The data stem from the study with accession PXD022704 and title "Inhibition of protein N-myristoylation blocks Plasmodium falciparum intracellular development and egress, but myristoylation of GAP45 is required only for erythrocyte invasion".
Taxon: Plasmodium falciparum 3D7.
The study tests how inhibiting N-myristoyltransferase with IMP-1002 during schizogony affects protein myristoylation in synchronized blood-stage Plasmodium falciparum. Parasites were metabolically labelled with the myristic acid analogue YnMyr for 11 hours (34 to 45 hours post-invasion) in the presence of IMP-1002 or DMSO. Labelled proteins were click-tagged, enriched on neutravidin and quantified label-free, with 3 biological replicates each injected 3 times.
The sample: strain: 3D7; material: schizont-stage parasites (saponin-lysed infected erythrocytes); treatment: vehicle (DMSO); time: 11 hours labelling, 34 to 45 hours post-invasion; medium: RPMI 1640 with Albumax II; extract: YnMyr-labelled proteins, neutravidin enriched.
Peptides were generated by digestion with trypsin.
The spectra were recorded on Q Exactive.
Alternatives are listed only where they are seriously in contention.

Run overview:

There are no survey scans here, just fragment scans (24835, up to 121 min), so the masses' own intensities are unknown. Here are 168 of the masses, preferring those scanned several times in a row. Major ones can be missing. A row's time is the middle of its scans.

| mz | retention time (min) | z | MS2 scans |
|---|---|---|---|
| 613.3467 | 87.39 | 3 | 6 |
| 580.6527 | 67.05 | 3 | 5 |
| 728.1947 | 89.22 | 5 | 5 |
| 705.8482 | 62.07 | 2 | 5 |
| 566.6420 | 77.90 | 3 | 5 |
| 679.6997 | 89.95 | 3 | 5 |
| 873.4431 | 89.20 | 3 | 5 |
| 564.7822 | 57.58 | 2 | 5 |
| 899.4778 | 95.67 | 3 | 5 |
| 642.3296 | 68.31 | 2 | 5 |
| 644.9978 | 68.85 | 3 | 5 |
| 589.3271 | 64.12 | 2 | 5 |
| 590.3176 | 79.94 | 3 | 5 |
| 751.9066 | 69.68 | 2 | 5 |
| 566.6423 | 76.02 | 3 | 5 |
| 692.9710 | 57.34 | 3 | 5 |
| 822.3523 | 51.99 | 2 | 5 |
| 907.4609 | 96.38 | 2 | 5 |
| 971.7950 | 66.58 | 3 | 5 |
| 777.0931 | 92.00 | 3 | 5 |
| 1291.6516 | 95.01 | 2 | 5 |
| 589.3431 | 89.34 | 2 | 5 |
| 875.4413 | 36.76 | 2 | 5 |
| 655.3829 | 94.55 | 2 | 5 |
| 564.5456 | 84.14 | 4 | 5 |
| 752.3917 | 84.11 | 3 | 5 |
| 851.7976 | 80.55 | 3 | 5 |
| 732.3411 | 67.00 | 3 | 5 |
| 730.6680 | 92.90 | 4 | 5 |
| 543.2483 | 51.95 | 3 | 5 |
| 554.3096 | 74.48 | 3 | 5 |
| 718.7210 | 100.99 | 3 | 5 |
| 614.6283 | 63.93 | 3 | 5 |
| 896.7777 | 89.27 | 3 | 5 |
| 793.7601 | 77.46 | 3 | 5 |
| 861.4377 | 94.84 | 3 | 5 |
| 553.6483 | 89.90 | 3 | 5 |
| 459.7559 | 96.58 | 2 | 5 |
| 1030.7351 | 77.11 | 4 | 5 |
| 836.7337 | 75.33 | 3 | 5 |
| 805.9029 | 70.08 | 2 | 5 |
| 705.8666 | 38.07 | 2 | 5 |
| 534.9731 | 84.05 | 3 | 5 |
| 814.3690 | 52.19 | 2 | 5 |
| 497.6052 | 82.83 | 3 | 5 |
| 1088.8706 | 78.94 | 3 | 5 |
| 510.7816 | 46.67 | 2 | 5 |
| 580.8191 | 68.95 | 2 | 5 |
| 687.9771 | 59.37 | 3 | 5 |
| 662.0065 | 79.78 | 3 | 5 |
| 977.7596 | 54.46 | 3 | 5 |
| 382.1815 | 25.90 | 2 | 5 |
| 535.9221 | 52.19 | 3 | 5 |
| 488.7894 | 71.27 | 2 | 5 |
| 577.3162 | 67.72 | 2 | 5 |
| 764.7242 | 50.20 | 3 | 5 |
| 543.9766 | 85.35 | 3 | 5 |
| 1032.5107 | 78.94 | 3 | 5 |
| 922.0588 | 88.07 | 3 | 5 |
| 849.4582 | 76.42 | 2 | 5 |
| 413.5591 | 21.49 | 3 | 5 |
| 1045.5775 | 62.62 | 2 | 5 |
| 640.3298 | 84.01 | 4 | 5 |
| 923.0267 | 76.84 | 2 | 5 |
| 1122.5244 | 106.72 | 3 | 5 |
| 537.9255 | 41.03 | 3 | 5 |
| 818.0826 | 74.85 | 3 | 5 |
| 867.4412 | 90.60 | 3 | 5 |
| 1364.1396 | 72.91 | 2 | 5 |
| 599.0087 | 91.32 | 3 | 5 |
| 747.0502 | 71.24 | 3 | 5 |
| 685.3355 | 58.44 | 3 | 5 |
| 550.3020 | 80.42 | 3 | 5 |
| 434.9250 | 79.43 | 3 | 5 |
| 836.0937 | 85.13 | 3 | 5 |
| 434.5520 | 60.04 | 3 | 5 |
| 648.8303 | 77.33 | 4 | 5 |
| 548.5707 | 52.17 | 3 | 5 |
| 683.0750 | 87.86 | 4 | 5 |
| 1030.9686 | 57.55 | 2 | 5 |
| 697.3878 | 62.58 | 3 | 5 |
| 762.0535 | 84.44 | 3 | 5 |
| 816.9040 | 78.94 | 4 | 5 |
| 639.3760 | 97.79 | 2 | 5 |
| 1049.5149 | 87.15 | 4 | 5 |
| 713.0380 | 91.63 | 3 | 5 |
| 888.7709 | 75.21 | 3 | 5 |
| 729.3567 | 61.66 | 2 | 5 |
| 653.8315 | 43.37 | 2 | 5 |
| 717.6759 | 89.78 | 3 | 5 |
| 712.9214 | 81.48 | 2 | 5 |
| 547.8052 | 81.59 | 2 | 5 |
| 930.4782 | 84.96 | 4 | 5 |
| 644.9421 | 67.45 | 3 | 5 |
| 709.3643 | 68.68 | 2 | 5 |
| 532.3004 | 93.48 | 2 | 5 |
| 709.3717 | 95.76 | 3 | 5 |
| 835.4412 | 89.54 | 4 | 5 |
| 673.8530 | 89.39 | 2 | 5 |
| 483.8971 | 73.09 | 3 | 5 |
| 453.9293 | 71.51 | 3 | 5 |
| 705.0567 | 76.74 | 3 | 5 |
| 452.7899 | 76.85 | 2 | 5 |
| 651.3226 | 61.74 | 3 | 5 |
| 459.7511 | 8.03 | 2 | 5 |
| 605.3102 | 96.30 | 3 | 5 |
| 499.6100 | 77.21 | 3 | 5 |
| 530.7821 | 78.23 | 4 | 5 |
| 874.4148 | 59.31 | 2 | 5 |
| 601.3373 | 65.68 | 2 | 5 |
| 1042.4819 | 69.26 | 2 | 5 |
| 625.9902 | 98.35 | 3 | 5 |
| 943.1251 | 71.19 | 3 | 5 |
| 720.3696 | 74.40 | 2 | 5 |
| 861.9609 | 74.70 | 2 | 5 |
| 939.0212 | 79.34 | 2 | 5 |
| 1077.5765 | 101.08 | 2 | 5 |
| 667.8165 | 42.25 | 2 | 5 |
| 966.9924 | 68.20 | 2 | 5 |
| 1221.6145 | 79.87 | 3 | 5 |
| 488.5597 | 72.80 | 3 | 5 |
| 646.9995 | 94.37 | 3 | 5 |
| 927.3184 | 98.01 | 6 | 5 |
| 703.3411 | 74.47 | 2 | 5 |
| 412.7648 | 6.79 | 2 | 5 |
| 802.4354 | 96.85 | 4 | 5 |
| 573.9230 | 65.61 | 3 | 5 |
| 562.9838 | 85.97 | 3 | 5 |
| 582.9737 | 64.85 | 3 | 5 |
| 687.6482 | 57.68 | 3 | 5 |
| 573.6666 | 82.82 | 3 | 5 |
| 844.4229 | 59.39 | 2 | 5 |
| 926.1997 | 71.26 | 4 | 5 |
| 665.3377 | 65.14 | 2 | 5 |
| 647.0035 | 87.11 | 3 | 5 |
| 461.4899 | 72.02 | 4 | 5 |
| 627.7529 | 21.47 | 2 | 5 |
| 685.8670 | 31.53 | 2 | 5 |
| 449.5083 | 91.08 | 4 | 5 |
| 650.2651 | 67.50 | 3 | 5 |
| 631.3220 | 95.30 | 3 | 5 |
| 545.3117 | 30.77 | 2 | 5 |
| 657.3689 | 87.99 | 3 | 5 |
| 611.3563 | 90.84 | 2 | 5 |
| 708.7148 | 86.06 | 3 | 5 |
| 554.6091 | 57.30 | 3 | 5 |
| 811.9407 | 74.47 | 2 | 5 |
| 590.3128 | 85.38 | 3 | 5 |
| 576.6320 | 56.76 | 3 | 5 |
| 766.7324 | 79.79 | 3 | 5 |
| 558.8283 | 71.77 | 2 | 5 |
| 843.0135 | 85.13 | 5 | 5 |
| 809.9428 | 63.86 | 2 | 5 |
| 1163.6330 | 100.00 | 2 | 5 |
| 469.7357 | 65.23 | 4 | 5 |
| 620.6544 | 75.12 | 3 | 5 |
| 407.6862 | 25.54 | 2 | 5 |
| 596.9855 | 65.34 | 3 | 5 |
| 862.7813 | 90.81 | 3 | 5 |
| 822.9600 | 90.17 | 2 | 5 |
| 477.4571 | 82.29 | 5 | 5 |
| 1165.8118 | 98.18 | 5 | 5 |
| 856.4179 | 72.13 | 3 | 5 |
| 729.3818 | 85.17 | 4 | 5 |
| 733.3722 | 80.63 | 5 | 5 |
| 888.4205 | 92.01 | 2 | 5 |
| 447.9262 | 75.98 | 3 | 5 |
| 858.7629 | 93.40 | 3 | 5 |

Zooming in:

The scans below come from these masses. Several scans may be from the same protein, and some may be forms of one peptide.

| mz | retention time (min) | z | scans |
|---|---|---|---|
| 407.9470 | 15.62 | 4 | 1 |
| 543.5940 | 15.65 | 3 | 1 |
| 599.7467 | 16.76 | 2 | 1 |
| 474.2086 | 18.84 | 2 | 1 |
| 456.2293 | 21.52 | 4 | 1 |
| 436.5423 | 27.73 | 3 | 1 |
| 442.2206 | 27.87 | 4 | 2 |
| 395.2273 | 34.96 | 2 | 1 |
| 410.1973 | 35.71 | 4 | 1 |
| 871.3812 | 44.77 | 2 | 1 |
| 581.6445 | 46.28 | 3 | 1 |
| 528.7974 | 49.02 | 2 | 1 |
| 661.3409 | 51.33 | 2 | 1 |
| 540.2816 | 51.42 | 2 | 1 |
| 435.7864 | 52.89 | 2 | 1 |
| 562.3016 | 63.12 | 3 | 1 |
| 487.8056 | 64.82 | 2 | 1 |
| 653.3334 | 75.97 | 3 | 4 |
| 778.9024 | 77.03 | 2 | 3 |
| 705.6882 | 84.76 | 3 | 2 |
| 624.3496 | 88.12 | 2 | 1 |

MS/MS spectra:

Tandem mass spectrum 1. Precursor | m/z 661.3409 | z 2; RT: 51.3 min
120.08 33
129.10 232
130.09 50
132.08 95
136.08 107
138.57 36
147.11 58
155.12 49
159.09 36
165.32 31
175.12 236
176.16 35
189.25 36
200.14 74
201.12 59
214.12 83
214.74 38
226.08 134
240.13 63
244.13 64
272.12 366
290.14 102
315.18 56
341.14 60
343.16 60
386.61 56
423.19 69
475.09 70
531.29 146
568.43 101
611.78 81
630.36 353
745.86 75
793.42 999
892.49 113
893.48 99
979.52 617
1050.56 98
Proposed sequence: GDVASVYVQIDR
Confidence in the match: firm
Source protein: Translocation protein SEC63, putative (PF3D7_1318800, Q8IEC8)
Fragment annotation:
y1	175.12
y2	290.14
y4	531.29
y5	630.36
y6	793.42
y7	892.49
y8	979.52
y9	1050.56
b3	272.12
b4	343.16
a3	244.13
Y immonium	136.08

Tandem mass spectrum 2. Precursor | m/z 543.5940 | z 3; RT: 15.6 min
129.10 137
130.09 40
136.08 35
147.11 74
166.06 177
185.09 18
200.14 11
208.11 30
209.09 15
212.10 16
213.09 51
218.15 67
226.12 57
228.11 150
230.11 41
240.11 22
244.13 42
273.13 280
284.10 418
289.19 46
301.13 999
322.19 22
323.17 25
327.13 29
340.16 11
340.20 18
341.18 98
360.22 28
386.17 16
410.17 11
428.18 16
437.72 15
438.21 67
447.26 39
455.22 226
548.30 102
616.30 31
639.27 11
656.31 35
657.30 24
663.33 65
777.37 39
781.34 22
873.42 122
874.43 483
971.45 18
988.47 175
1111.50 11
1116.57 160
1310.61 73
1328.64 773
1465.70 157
Proposed sequence: YHPDKNPNDTSAAAK
Confidence in the match: firm
Source protein: Translocation protein SEC63, putative (PF3D7_1318800, Q8IEC8)
Fragment annotation:
y1	147.11
y2	218.15
y3	289.19
y4	360.22
y5	447.26
y6	548.30
y7	663.33
y8	777.37
y9	874.43
y9^2	437.72
y10	988.47
y11	1116.57
y12^2	616.30
y13	1328.64
y14	1465.70
b2	301.13
y1-NH3	130.09
y2-H2O	200.14
y13-NH3^2	656.31
a2	273.13
PD-CO internal	185.09
NP internal	212.10
PD internal	213.09
SAA internal	230.11
DK internal	244.13
PND internal	327.13
KNP internal	340.20
PDK internal	341.18
PNDT internal	428.18
PDKN internal	455.22
Y immonium	136.08

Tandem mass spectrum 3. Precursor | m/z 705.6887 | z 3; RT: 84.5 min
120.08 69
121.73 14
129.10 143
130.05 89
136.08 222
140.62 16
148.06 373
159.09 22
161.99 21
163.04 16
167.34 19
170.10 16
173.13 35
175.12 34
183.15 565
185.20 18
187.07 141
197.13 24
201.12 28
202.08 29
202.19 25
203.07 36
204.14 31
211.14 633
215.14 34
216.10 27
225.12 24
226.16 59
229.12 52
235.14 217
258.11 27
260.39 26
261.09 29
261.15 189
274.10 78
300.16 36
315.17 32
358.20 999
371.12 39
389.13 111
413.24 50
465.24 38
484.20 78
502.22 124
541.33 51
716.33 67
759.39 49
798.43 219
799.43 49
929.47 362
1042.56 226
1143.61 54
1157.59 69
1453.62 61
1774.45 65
Proposed sequence: KPTTIQEMIDSGEIDVPLE
Confidence in the match: firm
Source protein: 60S ribosomal protein L12, putative (PF3D7_0517000, Q8I3T8)
Fragment annotation:
y1	148.06
y2	261.15
y3	358.20
b2	226.16
b5	541.33
b7	798.43
b8	929.47
b8^2	465.24
b9	1042.56
b10	1157.59
y1-H2O	130.05
PL-CO internal	183.15
GE internal	187.07
VP internal	197.13
ID-CO internal	201.12
DS internal	203.07
PL internal	211.14
TI internal	215.14
ID internal	229.12
QE internal	258.11
EM internal	261.09
SGE internal	274.10
PTT internal	300.16
DSGE internal	389.13
PTTI internal	413.24

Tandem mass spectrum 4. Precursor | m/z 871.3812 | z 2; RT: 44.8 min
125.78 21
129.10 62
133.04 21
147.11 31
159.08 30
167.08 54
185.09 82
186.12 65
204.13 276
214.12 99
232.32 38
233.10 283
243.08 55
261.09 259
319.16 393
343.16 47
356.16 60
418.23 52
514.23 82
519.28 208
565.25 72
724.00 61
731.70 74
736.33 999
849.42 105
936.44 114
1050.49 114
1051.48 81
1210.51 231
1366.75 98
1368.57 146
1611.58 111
Proposed sequence: EMLGTC[+57.0215]NSIGC[+57.0215]TVDGK
Confidence in the match: firm
Source protein: 60S ribosomal protein L12, putative (PF3D7_0517000, Q8I3T8)
Fragment annotation:
y1	147.11
y2	204.13
y3	319.16
y4	418.23
y5	519.28
y7	736.33
y8	849.42
y9	936.44
y10	1050.49
y11	1210.51
y13	1368.57
b2	261.09
y1-H2O	129.10
y2-H2O	186.12
b2-H2O	243.08
b3-H2O	356.16
b5-H2O	514.23
a2	233.10
GT internal	159.08
C(cam) immonium	133.04

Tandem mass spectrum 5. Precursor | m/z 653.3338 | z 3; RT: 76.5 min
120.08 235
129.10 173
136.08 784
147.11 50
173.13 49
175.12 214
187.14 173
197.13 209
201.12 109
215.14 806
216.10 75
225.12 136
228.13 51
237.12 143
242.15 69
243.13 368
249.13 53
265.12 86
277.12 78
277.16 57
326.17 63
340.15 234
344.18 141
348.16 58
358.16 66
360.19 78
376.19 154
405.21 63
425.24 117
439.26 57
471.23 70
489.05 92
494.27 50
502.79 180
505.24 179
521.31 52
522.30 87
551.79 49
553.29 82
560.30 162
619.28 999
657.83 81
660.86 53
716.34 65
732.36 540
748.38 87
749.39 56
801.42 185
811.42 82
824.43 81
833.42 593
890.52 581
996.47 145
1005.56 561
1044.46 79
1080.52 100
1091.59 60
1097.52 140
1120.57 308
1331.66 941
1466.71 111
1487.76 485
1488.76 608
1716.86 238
Proposed sequence: IETLQYLTYTINENSR
Confidence in the match: firm
Source protein: Translocation protein SEC63, putative (PF3D7_1318800, Q8IEC8)
Fragment annotation:
y1	175.12
y3	376.19
y4	505.24
y5	619.28
y6	732.36
y7	833.42
y8	996.47
y9	1097.52
b2	243.13
b3	344.18
b2-H2O	225.12
b3-H2O	326.17
b4-H2O	439.26
a2	215.14
IN internal	228.13
TY-CO internal	237.12
LQ internal	242.15
TY internal	265.12
YL internal	277.16
LQY internal	405.21
Y immonium	136.08

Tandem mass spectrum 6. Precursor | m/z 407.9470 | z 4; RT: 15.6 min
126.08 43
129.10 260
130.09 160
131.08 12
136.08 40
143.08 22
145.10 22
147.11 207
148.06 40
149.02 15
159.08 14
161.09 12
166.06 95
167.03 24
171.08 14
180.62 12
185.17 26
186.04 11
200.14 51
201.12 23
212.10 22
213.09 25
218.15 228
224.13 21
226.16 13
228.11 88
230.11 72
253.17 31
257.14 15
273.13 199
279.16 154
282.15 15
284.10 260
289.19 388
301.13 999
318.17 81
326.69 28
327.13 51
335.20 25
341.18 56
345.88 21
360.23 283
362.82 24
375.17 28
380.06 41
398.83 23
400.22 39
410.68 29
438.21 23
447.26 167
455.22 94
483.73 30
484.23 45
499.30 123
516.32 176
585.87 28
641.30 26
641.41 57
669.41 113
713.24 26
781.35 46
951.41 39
The same neutral mass as scan 2, at another charge and at about the same time. Recurring here: that scan's b2, y1, y2, y3, y4 and y5.
Proposed sequence: YHPDKNPNDTSAAAK
Confidence in the match: firm
Source protein: Translocation protein SEC63, putative (PF3D7_1318800, Q8IEC8)
Fragment annotation:
y1	147.11
y2	218.15
y3	289.19
y3^2	145.10
y4	360.23
y4^2	180.62
y5	447.26
y5^2	224.13
b2	301.13
b5	641.30
b8^2	483.73
y1-H2O	129.10
y1-NH3	130.09
y2-H2O	200.14
y2-NH3	201.12
a2	273.13
SA-CO internal	131.08
AA internal	143.08
SA internal	159.08
NP internal	212.10
PD internal	213.09
SAA internal	230.11
PND internal	327.13
PDK internal	341.18
PDKN internal	455.22
Y immonium	136.08

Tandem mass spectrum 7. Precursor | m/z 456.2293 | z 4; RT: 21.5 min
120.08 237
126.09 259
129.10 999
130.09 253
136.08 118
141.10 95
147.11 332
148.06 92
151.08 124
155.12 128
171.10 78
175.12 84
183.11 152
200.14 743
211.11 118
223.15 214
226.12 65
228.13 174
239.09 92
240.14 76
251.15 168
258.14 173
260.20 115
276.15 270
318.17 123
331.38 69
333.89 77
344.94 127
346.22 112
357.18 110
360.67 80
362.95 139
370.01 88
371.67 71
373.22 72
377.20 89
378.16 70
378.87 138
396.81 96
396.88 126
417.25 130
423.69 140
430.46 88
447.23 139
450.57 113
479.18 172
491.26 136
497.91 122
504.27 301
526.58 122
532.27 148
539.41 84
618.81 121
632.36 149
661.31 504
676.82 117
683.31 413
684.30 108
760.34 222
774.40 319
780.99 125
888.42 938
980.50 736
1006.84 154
Proposed sequence: NLNKNEESNFKVEEK
Confidence in the match: firm
Source protein: Phospholipid-transporting ATPase, putative (PF3D7_1223400, Q8I5I3)
Fragment annotation:
y1	147.11
y2	276.15
y4	504.27
y5	632.36
y7^2	447.23
y8	980.50
y11^2	676.82
y13^3	532.27
b2	228.13
b6^2	357.18
y1-H2O	129.10
y1-NH3	130.09
y2-H2O	258.14
b2-NH3	211.11
a2	200.14
F immonium	120.08

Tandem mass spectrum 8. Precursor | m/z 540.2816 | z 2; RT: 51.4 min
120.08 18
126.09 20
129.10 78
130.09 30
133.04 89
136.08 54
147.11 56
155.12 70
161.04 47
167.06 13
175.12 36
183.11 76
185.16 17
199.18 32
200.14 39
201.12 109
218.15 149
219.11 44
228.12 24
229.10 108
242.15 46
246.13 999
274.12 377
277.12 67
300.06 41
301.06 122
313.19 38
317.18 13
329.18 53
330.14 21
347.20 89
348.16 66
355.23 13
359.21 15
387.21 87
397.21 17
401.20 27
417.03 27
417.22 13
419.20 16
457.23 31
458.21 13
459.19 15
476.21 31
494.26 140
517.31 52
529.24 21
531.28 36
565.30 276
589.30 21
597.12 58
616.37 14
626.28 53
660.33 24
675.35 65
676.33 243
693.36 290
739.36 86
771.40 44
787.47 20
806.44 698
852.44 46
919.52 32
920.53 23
Proposed sequence: C[+57.0215]LIQAFEAK
Confidence in the match: firm
Source protein: Translocation protein SEC63, putative (PF3D7_1318800, Q8IEC8)
Fragment annotation:
y1	147.11
y2	218.15
y4	494.26
y5	565.30
y6	693.36
y7	806.44
y8	919.52
b2	274.12
b3	387.21
y1-H2O	129.10
y1-NH3	130.09
y2-H2O	200.14
y2-NH3	201.12
y3-H2O	329.18
y6-H2O	675.35
y6-NH3	676.33
a1	133.04
a2	246.13
a3	359.21
AF internal	219.11
IQ internal	242.15
FE internal	277.12
IQA internal	313.19
AFE-H2O internal	330.14
AFE internal	348.16
LIQ internal	355.23
AFEA internal	419.20
QAFE internal	476.21

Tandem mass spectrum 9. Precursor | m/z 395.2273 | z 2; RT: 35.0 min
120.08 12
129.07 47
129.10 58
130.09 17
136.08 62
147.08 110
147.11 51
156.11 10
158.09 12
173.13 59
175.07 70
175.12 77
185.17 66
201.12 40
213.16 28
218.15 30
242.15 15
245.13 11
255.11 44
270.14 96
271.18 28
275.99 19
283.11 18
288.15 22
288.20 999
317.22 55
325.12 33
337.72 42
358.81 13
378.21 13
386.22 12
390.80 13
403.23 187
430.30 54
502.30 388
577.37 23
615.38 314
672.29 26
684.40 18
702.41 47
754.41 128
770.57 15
Proposed sequence: SSIVDIR
Confidence in the match: good
Source protein: DNA-directed RNA polymerase II 16 kDa subunit, putative (PF3D7_0205500, O96150)
Fragment annotation:
y1	175.12
y2	288.20
y3	403.23
y4	502.30
y5	615.38
y6	702.41
b2	175.07
b3	288.15
y1-NH3	158.09
y2-NH3	271.18
y6-H2O	684.40
b3-H2O	270.14
a2	147.08
SI-CO internal	173.13
IV-CO internal	185.17
SI internal	201.12
IV internal	213.16

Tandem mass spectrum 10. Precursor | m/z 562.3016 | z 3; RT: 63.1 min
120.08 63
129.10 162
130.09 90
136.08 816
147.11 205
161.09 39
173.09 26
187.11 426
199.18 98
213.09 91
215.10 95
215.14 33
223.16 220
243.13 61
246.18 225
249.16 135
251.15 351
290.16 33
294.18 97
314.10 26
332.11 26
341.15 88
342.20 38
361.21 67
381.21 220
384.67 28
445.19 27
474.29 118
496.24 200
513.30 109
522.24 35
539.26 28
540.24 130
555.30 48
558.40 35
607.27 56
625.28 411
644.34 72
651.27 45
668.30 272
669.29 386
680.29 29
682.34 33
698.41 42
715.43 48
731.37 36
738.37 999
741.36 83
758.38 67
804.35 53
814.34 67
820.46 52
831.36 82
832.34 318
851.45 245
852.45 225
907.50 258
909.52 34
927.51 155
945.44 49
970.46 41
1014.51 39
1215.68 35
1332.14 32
Proposed sequence: KGLVDMNPDQILDVK
Confidence in the match: firm
Source protein: Translocation protein SEC63, putative (PF3D7_1318800, Q8IEC8)
Fragment annotation:
y1	147.11
y2	246.18
y3	361.21
y4	474.29
y6	715.43
y8	927.51
b5	513.30
b6	644.34
b7	758.38
b9	970.46
y1-H2O	129.10
y1-NH3	130.09
y6-NH3	698.41
y8-H2O	909.52
b7-NH3	741.36
Probable second peptide in the scan: HISSNEYIIEDSFK [z=3] - b2 251.15, y2 294.18, y3 381.21, y4 496.24, b5 539.26, y5 625.28, b6 668.30, y6 738.37, b7 831.36, y7 851.45, y8 1014.51

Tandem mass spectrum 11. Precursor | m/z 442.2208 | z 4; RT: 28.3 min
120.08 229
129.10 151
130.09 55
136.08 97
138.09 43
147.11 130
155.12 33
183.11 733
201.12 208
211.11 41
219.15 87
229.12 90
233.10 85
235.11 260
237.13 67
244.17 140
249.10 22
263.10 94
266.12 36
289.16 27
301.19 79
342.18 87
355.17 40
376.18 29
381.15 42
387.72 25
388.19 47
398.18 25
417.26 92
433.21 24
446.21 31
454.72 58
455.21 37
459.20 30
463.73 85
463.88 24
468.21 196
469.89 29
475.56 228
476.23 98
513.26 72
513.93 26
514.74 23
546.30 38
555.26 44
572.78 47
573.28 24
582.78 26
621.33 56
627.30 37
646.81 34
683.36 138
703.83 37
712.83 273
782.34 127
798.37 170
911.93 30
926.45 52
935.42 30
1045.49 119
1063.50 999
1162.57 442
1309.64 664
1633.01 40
Proposed sequence: EVLDFVHQDHENRK
Confidence in the match: firm
Source protein: Translocation protein SEC63, putative (PF3D7_1318800, Q8IEC8)
Fragment annotation:
y1	147.11
y3	417.26
y4	546.30
y5	683.36
y5^2	342.18
y7	926.45
y7^2	463.73
y8	1063.50
y8^3	355.17
y9	1162.57
y9^3	388.19
y10	1309.64
y11^2	712.83
y11^3	475.56
y12^3	513.26
b2	229.12
y1-H2O	129.10
y1-NH3	130.09
y7-H2O^2	454.72
y7-NH3^2	455.21
y8-H2O	1045.49
y9-H2O^2	572.78
y9-NH3^2	573.28
y10-NH3^2	646.81
y11-H2O^2	703.83
b2-H2O	211.11
b8-NH3^2	476.23
a2	201.12
DF-CO internal	235.11
VH internal	237.13
DF internal	263.10
HQ internal	266.12
HQD internal	381.15
F immonium	120.08

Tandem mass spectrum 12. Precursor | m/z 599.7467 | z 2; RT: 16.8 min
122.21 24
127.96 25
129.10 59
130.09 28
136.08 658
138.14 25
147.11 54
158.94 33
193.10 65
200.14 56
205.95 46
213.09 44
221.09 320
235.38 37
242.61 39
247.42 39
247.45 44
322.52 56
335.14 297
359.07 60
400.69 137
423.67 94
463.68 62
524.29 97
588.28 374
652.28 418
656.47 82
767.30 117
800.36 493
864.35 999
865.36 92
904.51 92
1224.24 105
Proposed sequence: YGNPDGPGM[+15.9949]M[+15.9949]K
Confidence in the match: good
Runners-up: YGNPDGP[+15.9949]GM[+15.9949]MK (speculative); YGNPDGP[+15.9949]GMM[+15.9949]K (speculative)
Localization is not certain.
Source protein: Translocation protein SEC63, putative (PF3D7_1318800, Q8IEC8)
Fragment annotation under the best match:
y1	147.11
y6	652.28
y7	767.30
b2	221.09
b3	335.14
y1-H2O	129.10
y1-NH3	130.09
y6-CH4SO	588.28
y8-CH4SO	800.36
y8-H2O^2	423.67
a2	193.10
PD internal	213.09
Y immonium	136.08

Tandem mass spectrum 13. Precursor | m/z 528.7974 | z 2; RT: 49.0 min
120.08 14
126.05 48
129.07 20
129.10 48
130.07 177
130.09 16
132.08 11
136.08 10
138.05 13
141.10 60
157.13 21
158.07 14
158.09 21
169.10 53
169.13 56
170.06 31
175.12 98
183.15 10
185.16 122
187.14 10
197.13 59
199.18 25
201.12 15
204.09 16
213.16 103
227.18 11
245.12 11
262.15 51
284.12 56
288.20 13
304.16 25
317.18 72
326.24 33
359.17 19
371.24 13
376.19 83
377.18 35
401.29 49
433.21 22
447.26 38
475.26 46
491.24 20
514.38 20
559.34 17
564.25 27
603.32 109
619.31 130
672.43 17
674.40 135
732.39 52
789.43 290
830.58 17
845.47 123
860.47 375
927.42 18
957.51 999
Proposed sequence: VPADC[+57.0215]ILLR
Confidence in the match: firm
Source protein: Phospholipid-transporting ATPase, putative (PF3D7_1223400, Q8I5I3)
Fragment annotation:
y1	175.12
y2	288.20
y3	401.29
y5	674.40
y6	789.43
y7	860.47
y8	957.51
b2	197.13
y1-NH3	158.09
a2	169.13
PA-CO internal	141.10
PA internal	169.10
IL-CO internal	199.18
IL internal	227.18
PAD internal	284.12

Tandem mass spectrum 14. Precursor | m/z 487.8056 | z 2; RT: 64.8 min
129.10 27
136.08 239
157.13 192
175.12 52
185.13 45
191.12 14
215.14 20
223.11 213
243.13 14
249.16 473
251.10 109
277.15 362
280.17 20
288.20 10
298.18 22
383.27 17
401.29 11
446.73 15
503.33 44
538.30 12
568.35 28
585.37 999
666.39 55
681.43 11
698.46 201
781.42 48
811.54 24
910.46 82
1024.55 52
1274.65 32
Proposed sequence: YLIPSLIR
Confidence in the match: firm
Source protein: DNA-directed RNA polymerase II 16 kDa subunit, putative (PF3D7_0205500, O96150)
Fragment annotation:
y1	175.12
y2	288.20
y3	401.29
y5	585.37
y6	698.46
y7	811.54
b2	277.15
y5-NH3	568.35
y6-NH3	681.43
a2	249.16
IPS-H2O internal	280.17
IPS internal	298.18
Y immonium	136.08
Probable second peptide in the scan: ALSYLEDYSLRK [z=3] - b2 185.13, y4 503.33, y5 666.39, y6 781.42, y7 910.46

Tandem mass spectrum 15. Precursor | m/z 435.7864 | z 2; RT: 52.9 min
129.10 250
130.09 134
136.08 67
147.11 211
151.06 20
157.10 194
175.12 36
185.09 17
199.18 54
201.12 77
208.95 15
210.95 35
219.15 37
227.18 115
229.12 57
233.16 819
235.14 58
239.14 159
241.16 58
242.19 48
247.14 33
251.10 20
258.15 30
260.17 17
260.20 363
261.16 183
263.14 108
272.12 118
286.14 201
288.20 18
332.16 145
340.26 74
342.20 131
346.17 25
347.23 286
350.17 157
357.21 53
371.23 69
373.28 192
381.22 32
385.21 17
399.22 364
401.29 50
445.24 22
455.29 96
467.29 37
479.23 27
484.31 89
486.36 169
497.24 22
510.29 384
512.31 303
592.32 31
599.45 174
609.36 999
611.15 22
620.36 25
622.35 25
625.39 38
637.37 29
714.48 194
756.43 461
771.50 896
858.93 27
Proposed sequence: VGDIILIK
Confidence in the match: firm
Source protein: Phospholipid-transporting ATPase, putative (PF3D7_1223400, Q8I5I3)
Fragment annotation:
y1	147.11
y2	260.20
y3	373.28
y4	486.36
y5	599.45
y6	714.48
y7	771.50
b2	157.10
b3	272.12
b4	385.21
y1-NH3	130.09
y2-H2O	242.19
a2	129.10
a4	357.21
GDI internal	286.14
IIL internal	340.26
DII internal	342.20
GDII internal	399.22
DIIL internal	455.29

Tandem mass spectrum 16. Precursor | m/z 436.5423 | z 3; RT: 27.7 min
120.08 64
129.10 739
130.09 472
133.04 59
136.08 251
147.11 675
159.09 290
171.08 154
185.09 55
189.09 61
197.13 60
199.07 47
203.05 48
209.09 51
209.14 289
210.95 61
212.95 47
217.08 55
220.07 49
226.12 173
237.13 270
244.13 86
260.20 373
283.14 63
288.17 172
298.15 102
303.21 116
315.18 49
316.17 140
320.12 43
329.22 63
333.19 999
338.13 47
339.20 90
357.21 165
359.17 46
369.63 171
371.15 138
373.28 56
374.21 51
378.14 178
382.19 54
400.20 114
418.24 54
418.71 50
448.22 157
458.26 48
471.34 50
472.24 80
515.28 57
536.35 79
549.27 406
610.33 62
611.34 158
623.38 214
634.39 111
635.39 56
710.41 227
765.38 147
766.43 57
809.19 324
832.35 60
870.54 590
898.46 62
Proposed sequence: TDKIDGETDWK
Confidence in the match: good
Source protein: Phospholipid-transporting ATPase, putative (PF3D7_1223400, Q8I5I3)
Fragment annotation:
y1	147.11
y2	333.19
y3	448.22
y4	549.27
b2	217.08
b4	458.26
y1-H2O	129.10
y1-NH3	130.09
y2-H2O	315.18
y2-NH3	316.17
y6-H2O^2	359.17
y7-H2O	832.35
b2-H2O	199.07
a2	189.09
DKI internal	357.21
DKID internal	472.24
W immonium	159.09

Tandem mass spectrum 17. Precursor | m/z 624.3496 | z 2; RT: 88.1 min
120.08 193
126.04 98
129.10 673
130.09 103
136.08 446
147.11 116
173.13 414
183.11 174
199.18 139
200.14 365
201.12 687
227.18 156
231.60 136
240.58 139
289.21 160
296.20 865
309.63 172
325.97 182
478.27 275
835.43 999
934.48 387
Proposed sequence: LSLVDIESMIK
Confidence in the match: firm
Source protein: ABC transporter ATM1 (ABCB6, Q8IDH9)
Fragment annotation:
y1	147.11
y4	478.27
y7	835.43
b2	201.12
y1-H2O	129.10
y1-NH3	130.09
b2-H2O	183.11
b3-H2O	296.20
a2	173.13

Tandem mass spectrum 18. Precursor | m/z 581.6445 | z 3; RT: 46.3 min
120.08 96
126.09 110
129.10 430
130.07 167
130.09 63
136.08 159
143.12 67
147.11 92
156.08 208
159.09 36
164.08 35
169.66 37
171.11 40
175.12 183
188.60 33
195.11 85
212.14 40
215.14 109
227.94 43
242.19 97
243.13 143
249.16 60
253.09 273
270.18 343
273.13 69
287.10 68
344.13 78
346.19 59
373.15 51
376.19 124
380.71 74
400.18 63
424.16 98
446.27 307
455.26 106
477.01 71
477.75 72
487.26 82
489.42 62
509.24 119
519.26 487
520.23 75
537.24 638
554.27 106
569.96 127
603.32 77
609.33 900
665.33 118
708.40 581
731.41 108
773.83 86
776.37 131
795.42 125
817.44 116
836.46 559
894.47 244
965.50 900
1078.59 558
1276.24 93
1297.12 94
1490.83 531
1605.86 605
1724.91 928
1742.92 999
Proposed sequence: HN[+0.9840]GNLKLEQVYSIAR
Confidence in the match: good
Source protein: 60S ribosomal protein L12, putative (PF3D7_0517000, Q8I3T8)
Fragment annotation:
y1	175.12
y4	446.27
y5	609.33
y6	708.40
y7	836.46
y8	965.50
y9	1078.59
y13	1490.83
y14	1605.86
b2	253.09
b4	424.16
b5	537.24
b6	665.33
b7-H2O^2	380.71
p	1742.92
LE-CO internal	215.14
LK internal	242.19
LE internal	243.13
N[+0.9840]GN internal	287.10
N[+0.9840]GNL internal	400.18
Y immonium	136.08

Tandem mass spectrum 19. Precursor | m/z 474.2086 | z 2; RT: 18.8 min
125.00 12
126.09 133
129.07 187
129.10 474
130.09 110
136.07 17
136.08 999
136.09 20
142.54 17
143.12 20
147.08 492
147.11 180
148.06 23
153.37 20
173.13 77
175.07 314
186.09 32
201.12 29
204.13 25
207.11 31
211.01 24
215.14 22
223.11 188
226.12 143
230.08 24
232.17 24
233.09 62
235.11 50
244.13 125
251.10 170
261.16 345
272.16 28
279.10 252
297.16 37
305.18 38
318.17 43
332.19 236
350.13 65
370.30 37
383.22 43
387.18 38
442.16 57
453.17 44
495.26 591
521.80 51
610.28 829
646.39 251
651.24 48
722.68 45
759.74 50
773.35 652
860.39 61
Proposed sequence: SSYDYANK
Confidence in the match: firm
Source protein: DNA-directed RNA polymerase II 16 kDa subunit, putative (PF3D7_0205500, O96150)
Fragment annotation:
y1	147.11
y2	261.16
y3	332.19
y4	495.26
y5	610.28
y6	773.35
y6^2	387.18
y7	860.39
b2	175.07
b4	453.17
y1-H2O	129.10
y1-NH3	130.09
y2-NH3	244.13
a2	147.08
AN internal	186.09
YA-CO internal	207.11
SY-CO internal	223.11
SY-H2O internal	233.09
YA internal	235.11
SY internal	251.10
YD internal	279.10
DYA internal	350.13
YDY internal	442.16
Y immonium	136.08

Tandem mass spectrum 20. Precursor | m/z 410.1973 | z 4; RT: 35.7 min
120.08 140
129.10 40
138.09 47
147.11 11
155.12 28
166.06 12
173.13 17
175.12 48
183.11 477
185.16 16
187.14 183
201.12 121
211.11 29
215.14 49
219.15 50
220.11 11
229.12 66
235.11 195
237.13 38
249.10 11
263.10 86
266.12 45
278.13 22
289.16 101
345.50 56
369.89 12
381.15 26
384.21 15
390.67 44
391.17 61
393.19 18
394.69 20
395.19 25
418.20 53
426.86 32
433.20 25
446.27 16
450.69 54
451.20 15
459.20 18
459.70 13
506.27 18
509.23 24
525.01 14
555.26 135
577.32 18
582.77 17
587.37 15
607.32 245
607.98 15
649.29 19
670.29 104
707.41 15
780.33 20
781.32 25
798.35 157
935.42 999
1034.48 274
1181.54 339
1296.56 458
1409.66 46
Relative to scan 11, this peptide measures about 128.09 Da lighter. Shared peaks include that scan's b2. Shifted by that mass, divided by the ion's charge: that scan's y3 to 289.16 (y2 here), y4 to 418.20 (y3 here), y5 to 555.26 (y4 here), y5^2 to 278.13 (y4^2 here), y7 to 798.35 (y6 here).
Proposed sequence: EVLDFVHQDHENR
Confidence in the match: firm
Source protein: Translocation protein SEC63, putative (PF3D7_1318800, Q8IEC8)
Fragment annotation:
y1	175.12
y2	289.16
y3	418.20
y4	555.26
y4^2	278.13
y5	670.29
y6	798.35
y8	1034.48
y8^3	345.50
y9	1181.54
y10	1296.56
y11	1409.66
b2	229.12
y6-H2O	780.33
y6-NH3	781.32
y6-H2O^2	390.67
y6-NH3^2	391.17
y7-H2O^2	459.20
y7-NH3^2	459.70
b2-H2O	211.11
a2	201.12
DF-CO internal	235.11
VH internal	237.13
DF internal	263.10
HQ internal	266.12
HQD internal	381.15
FVH internal	384.21
F immonium	120.08

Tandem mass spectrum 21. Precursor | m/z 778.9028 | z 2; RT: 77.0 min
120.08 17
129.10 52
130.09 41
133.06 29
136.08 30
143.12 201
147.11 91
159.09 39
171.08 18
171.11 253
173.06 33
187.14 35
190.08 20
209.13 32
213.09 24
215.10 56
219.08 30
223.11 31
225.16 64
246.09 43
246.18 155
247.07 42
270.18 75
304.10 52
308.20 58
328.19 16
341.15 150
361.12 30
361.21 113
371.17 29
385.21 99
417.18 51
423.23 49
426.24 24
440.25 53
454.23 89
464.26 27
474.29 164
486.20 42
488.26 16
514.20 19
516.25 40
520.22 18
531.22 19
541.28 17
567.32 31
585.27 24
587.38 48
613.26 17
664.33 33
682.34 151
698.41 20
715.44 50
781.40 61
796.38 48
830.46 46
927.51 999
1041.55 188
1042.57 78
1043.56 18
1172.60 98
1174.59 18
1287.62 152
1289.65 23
Compared with scan 10, this peptide measures about 128.09 Da lighter. The peaks in common include that scan's y1, y2, y3, y4, y6 and y8. Moved by the same mass: scan 10's b5 to 385.21 (b4 here), b6 to 516.25 (b5 here).
Proposed sequence: GLVDMNPDQILDVK
Confidence in the match: firm
Source protein: Translocation protein SEC63, putative (PF3D7_1318800, Q8IEC8)
Fragment annotation:
y1	147.11
y2	246.18
y3	361.21
y4	474.29
y5	587.38
y6	715.44
y7	830.46
y8	927.51
y8^2	464.26
y9	1041.55
y10	1172.60
y11	1287.62
b2	171.11
b3	270.18
b4	385.21
b5	516.25
y1-H2O	129.10
y1-NH3	130.09
y6-NH3	698.41
b6-NH3	613.26
a2	143.12
PD internal	213.09
VD internal	215.10
DM-CO internal	219.08
MN internal	246.09
DM internal	247.07
LVD internal	328.19
PDQ internal	341.15
DMN internal	361.12
PDQI internal	454.23
PDQIL internal	567.32
PDQILD internal	682.34

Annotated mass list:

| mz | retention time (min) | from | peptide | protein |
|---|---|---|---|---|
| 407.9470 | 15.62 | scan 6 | YHPDKNPNDTSAAAK | Translocation protein SEC63, putative (Q8IEC8) |
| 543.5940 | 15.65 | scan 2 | YHPDKNPNDTSAAAK | Translocation protein SEC63, putative (Q8IEC8) |
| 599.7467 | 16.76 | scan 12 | YGNPDGPGM[+15.9949]M[+15.9949]K (site uncertain) | Translocation protein SEC63, putative (Q8IEC8) |
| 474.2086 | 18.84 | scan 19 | SSYDYANK | DNA-directed RNA polymerase II 16 kDa subunit, putative (O96150) |
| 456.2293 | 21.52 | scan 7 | NLNKNEESNFKVEEK | Phospholipid-transporting ATPase, putative (Q8I5I3) |
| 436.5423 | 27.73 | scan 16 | TDKIDGETDWK | Phospholipid-transporting ATPase, putative (Q8I5I3) |
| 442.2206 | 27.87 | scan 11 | EVLDFVHQDHENRK | Translocation protein SEC63, putative (Q8IEC8) |
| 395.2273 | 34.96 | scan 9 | SSIVDIR | DNA-directed RNA polymerase II 16 kDa subunit, putative (O96150) |
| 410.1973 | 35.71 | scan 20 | EVLDFVHQDHENR | Translocation protein SEC63, putative (Q8IEC8) |
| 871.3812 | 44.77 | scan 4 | EMLGTC[+57.0215]NSIGC[+57.0215]TVDGK | 60S ribosomal protein L12, putative (Q8I3T8) |
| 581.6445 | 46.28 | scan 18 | HN[+0.9840]GNLKLEQVYSIAR | 60S ribosomal protein L12, putative (Q8I3T8) |
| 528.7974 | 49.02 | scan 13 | VPADC[+57.0215]ILLR | Phospholipid-transporting ATPase, putative (Q8I5I3) |
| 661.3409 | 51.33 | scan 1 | GDVASVYVQIDR | Translocation protein SEC63, putative (Q8IEC8) |
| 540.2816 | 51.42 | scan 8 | C[+57.0215]LIQAFEAK | Translocation protein SEC63, putative (Q8IEC8) |
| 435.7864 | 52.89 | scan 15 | VGDIILIK | Phospholipid-transporting ATPase, putative (Q8I5I3) |
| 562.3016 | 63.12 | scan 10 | KGLVDMNPDQILDVK | Translocation protein SEC63, putative (Q8IEC8) |
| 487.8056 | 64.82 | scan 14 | YLIPSLIR | DNA-directed RNA polymerase II 16 kDa subunit, putative (O96150) |
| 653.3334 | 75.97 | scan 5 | IETLQYLTYTINENSR | Translocation protein SEC63, putative (Q8IEC8) |
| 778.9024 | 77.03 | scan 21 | GLVDMNPDQILDVK | Translocation protein SEC63, putative (Q8IEC8) |
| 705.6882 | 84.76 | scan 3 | KPTTIQEMIDSGEIDVPLE | 60S ribosomal protein L12, putative (Q8I3T8) |
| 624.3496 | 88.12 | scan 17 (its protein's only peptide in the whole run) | LSLVDIESMIK | ABCB6 (rests on one peptide) |

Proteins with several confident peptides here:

- Scans 1, 2, 5, 6, 8, 10, 11, 12, 20 and 21: 9 peptides of Translocation protein SEC63, putative (PF3D7_1318800, Q8IEC8). These scans cover residues 156-170, 193-203, 254-269, 378-386, 413-440 and 466-477 of its 651 residues.
- Scans 3, 4 and 18: 3 peptides of 60S ribosomal protein L12, putative (PF3D7_0517000, Q8I3T8). These scans cover residues 100-114 and 131-165 of its 165 residues.
- Scans 7, 13, 15 and 16: 4 peptides of Phospholipid-transporting ATPase, putative (PF3D7_1223400, Q8I5I3). These scans cover residues 164-171, 176-199 and 332-342 of its 1618 residues.
- Scans 9, 14 and 19: 3 peptides of DNA-directed RNA polymerase II 16 kDa subunit, putative (PF3D7_0205500, O96150). These scans cover residues 53-60, 68-74 and 104-111 of its 132 residues.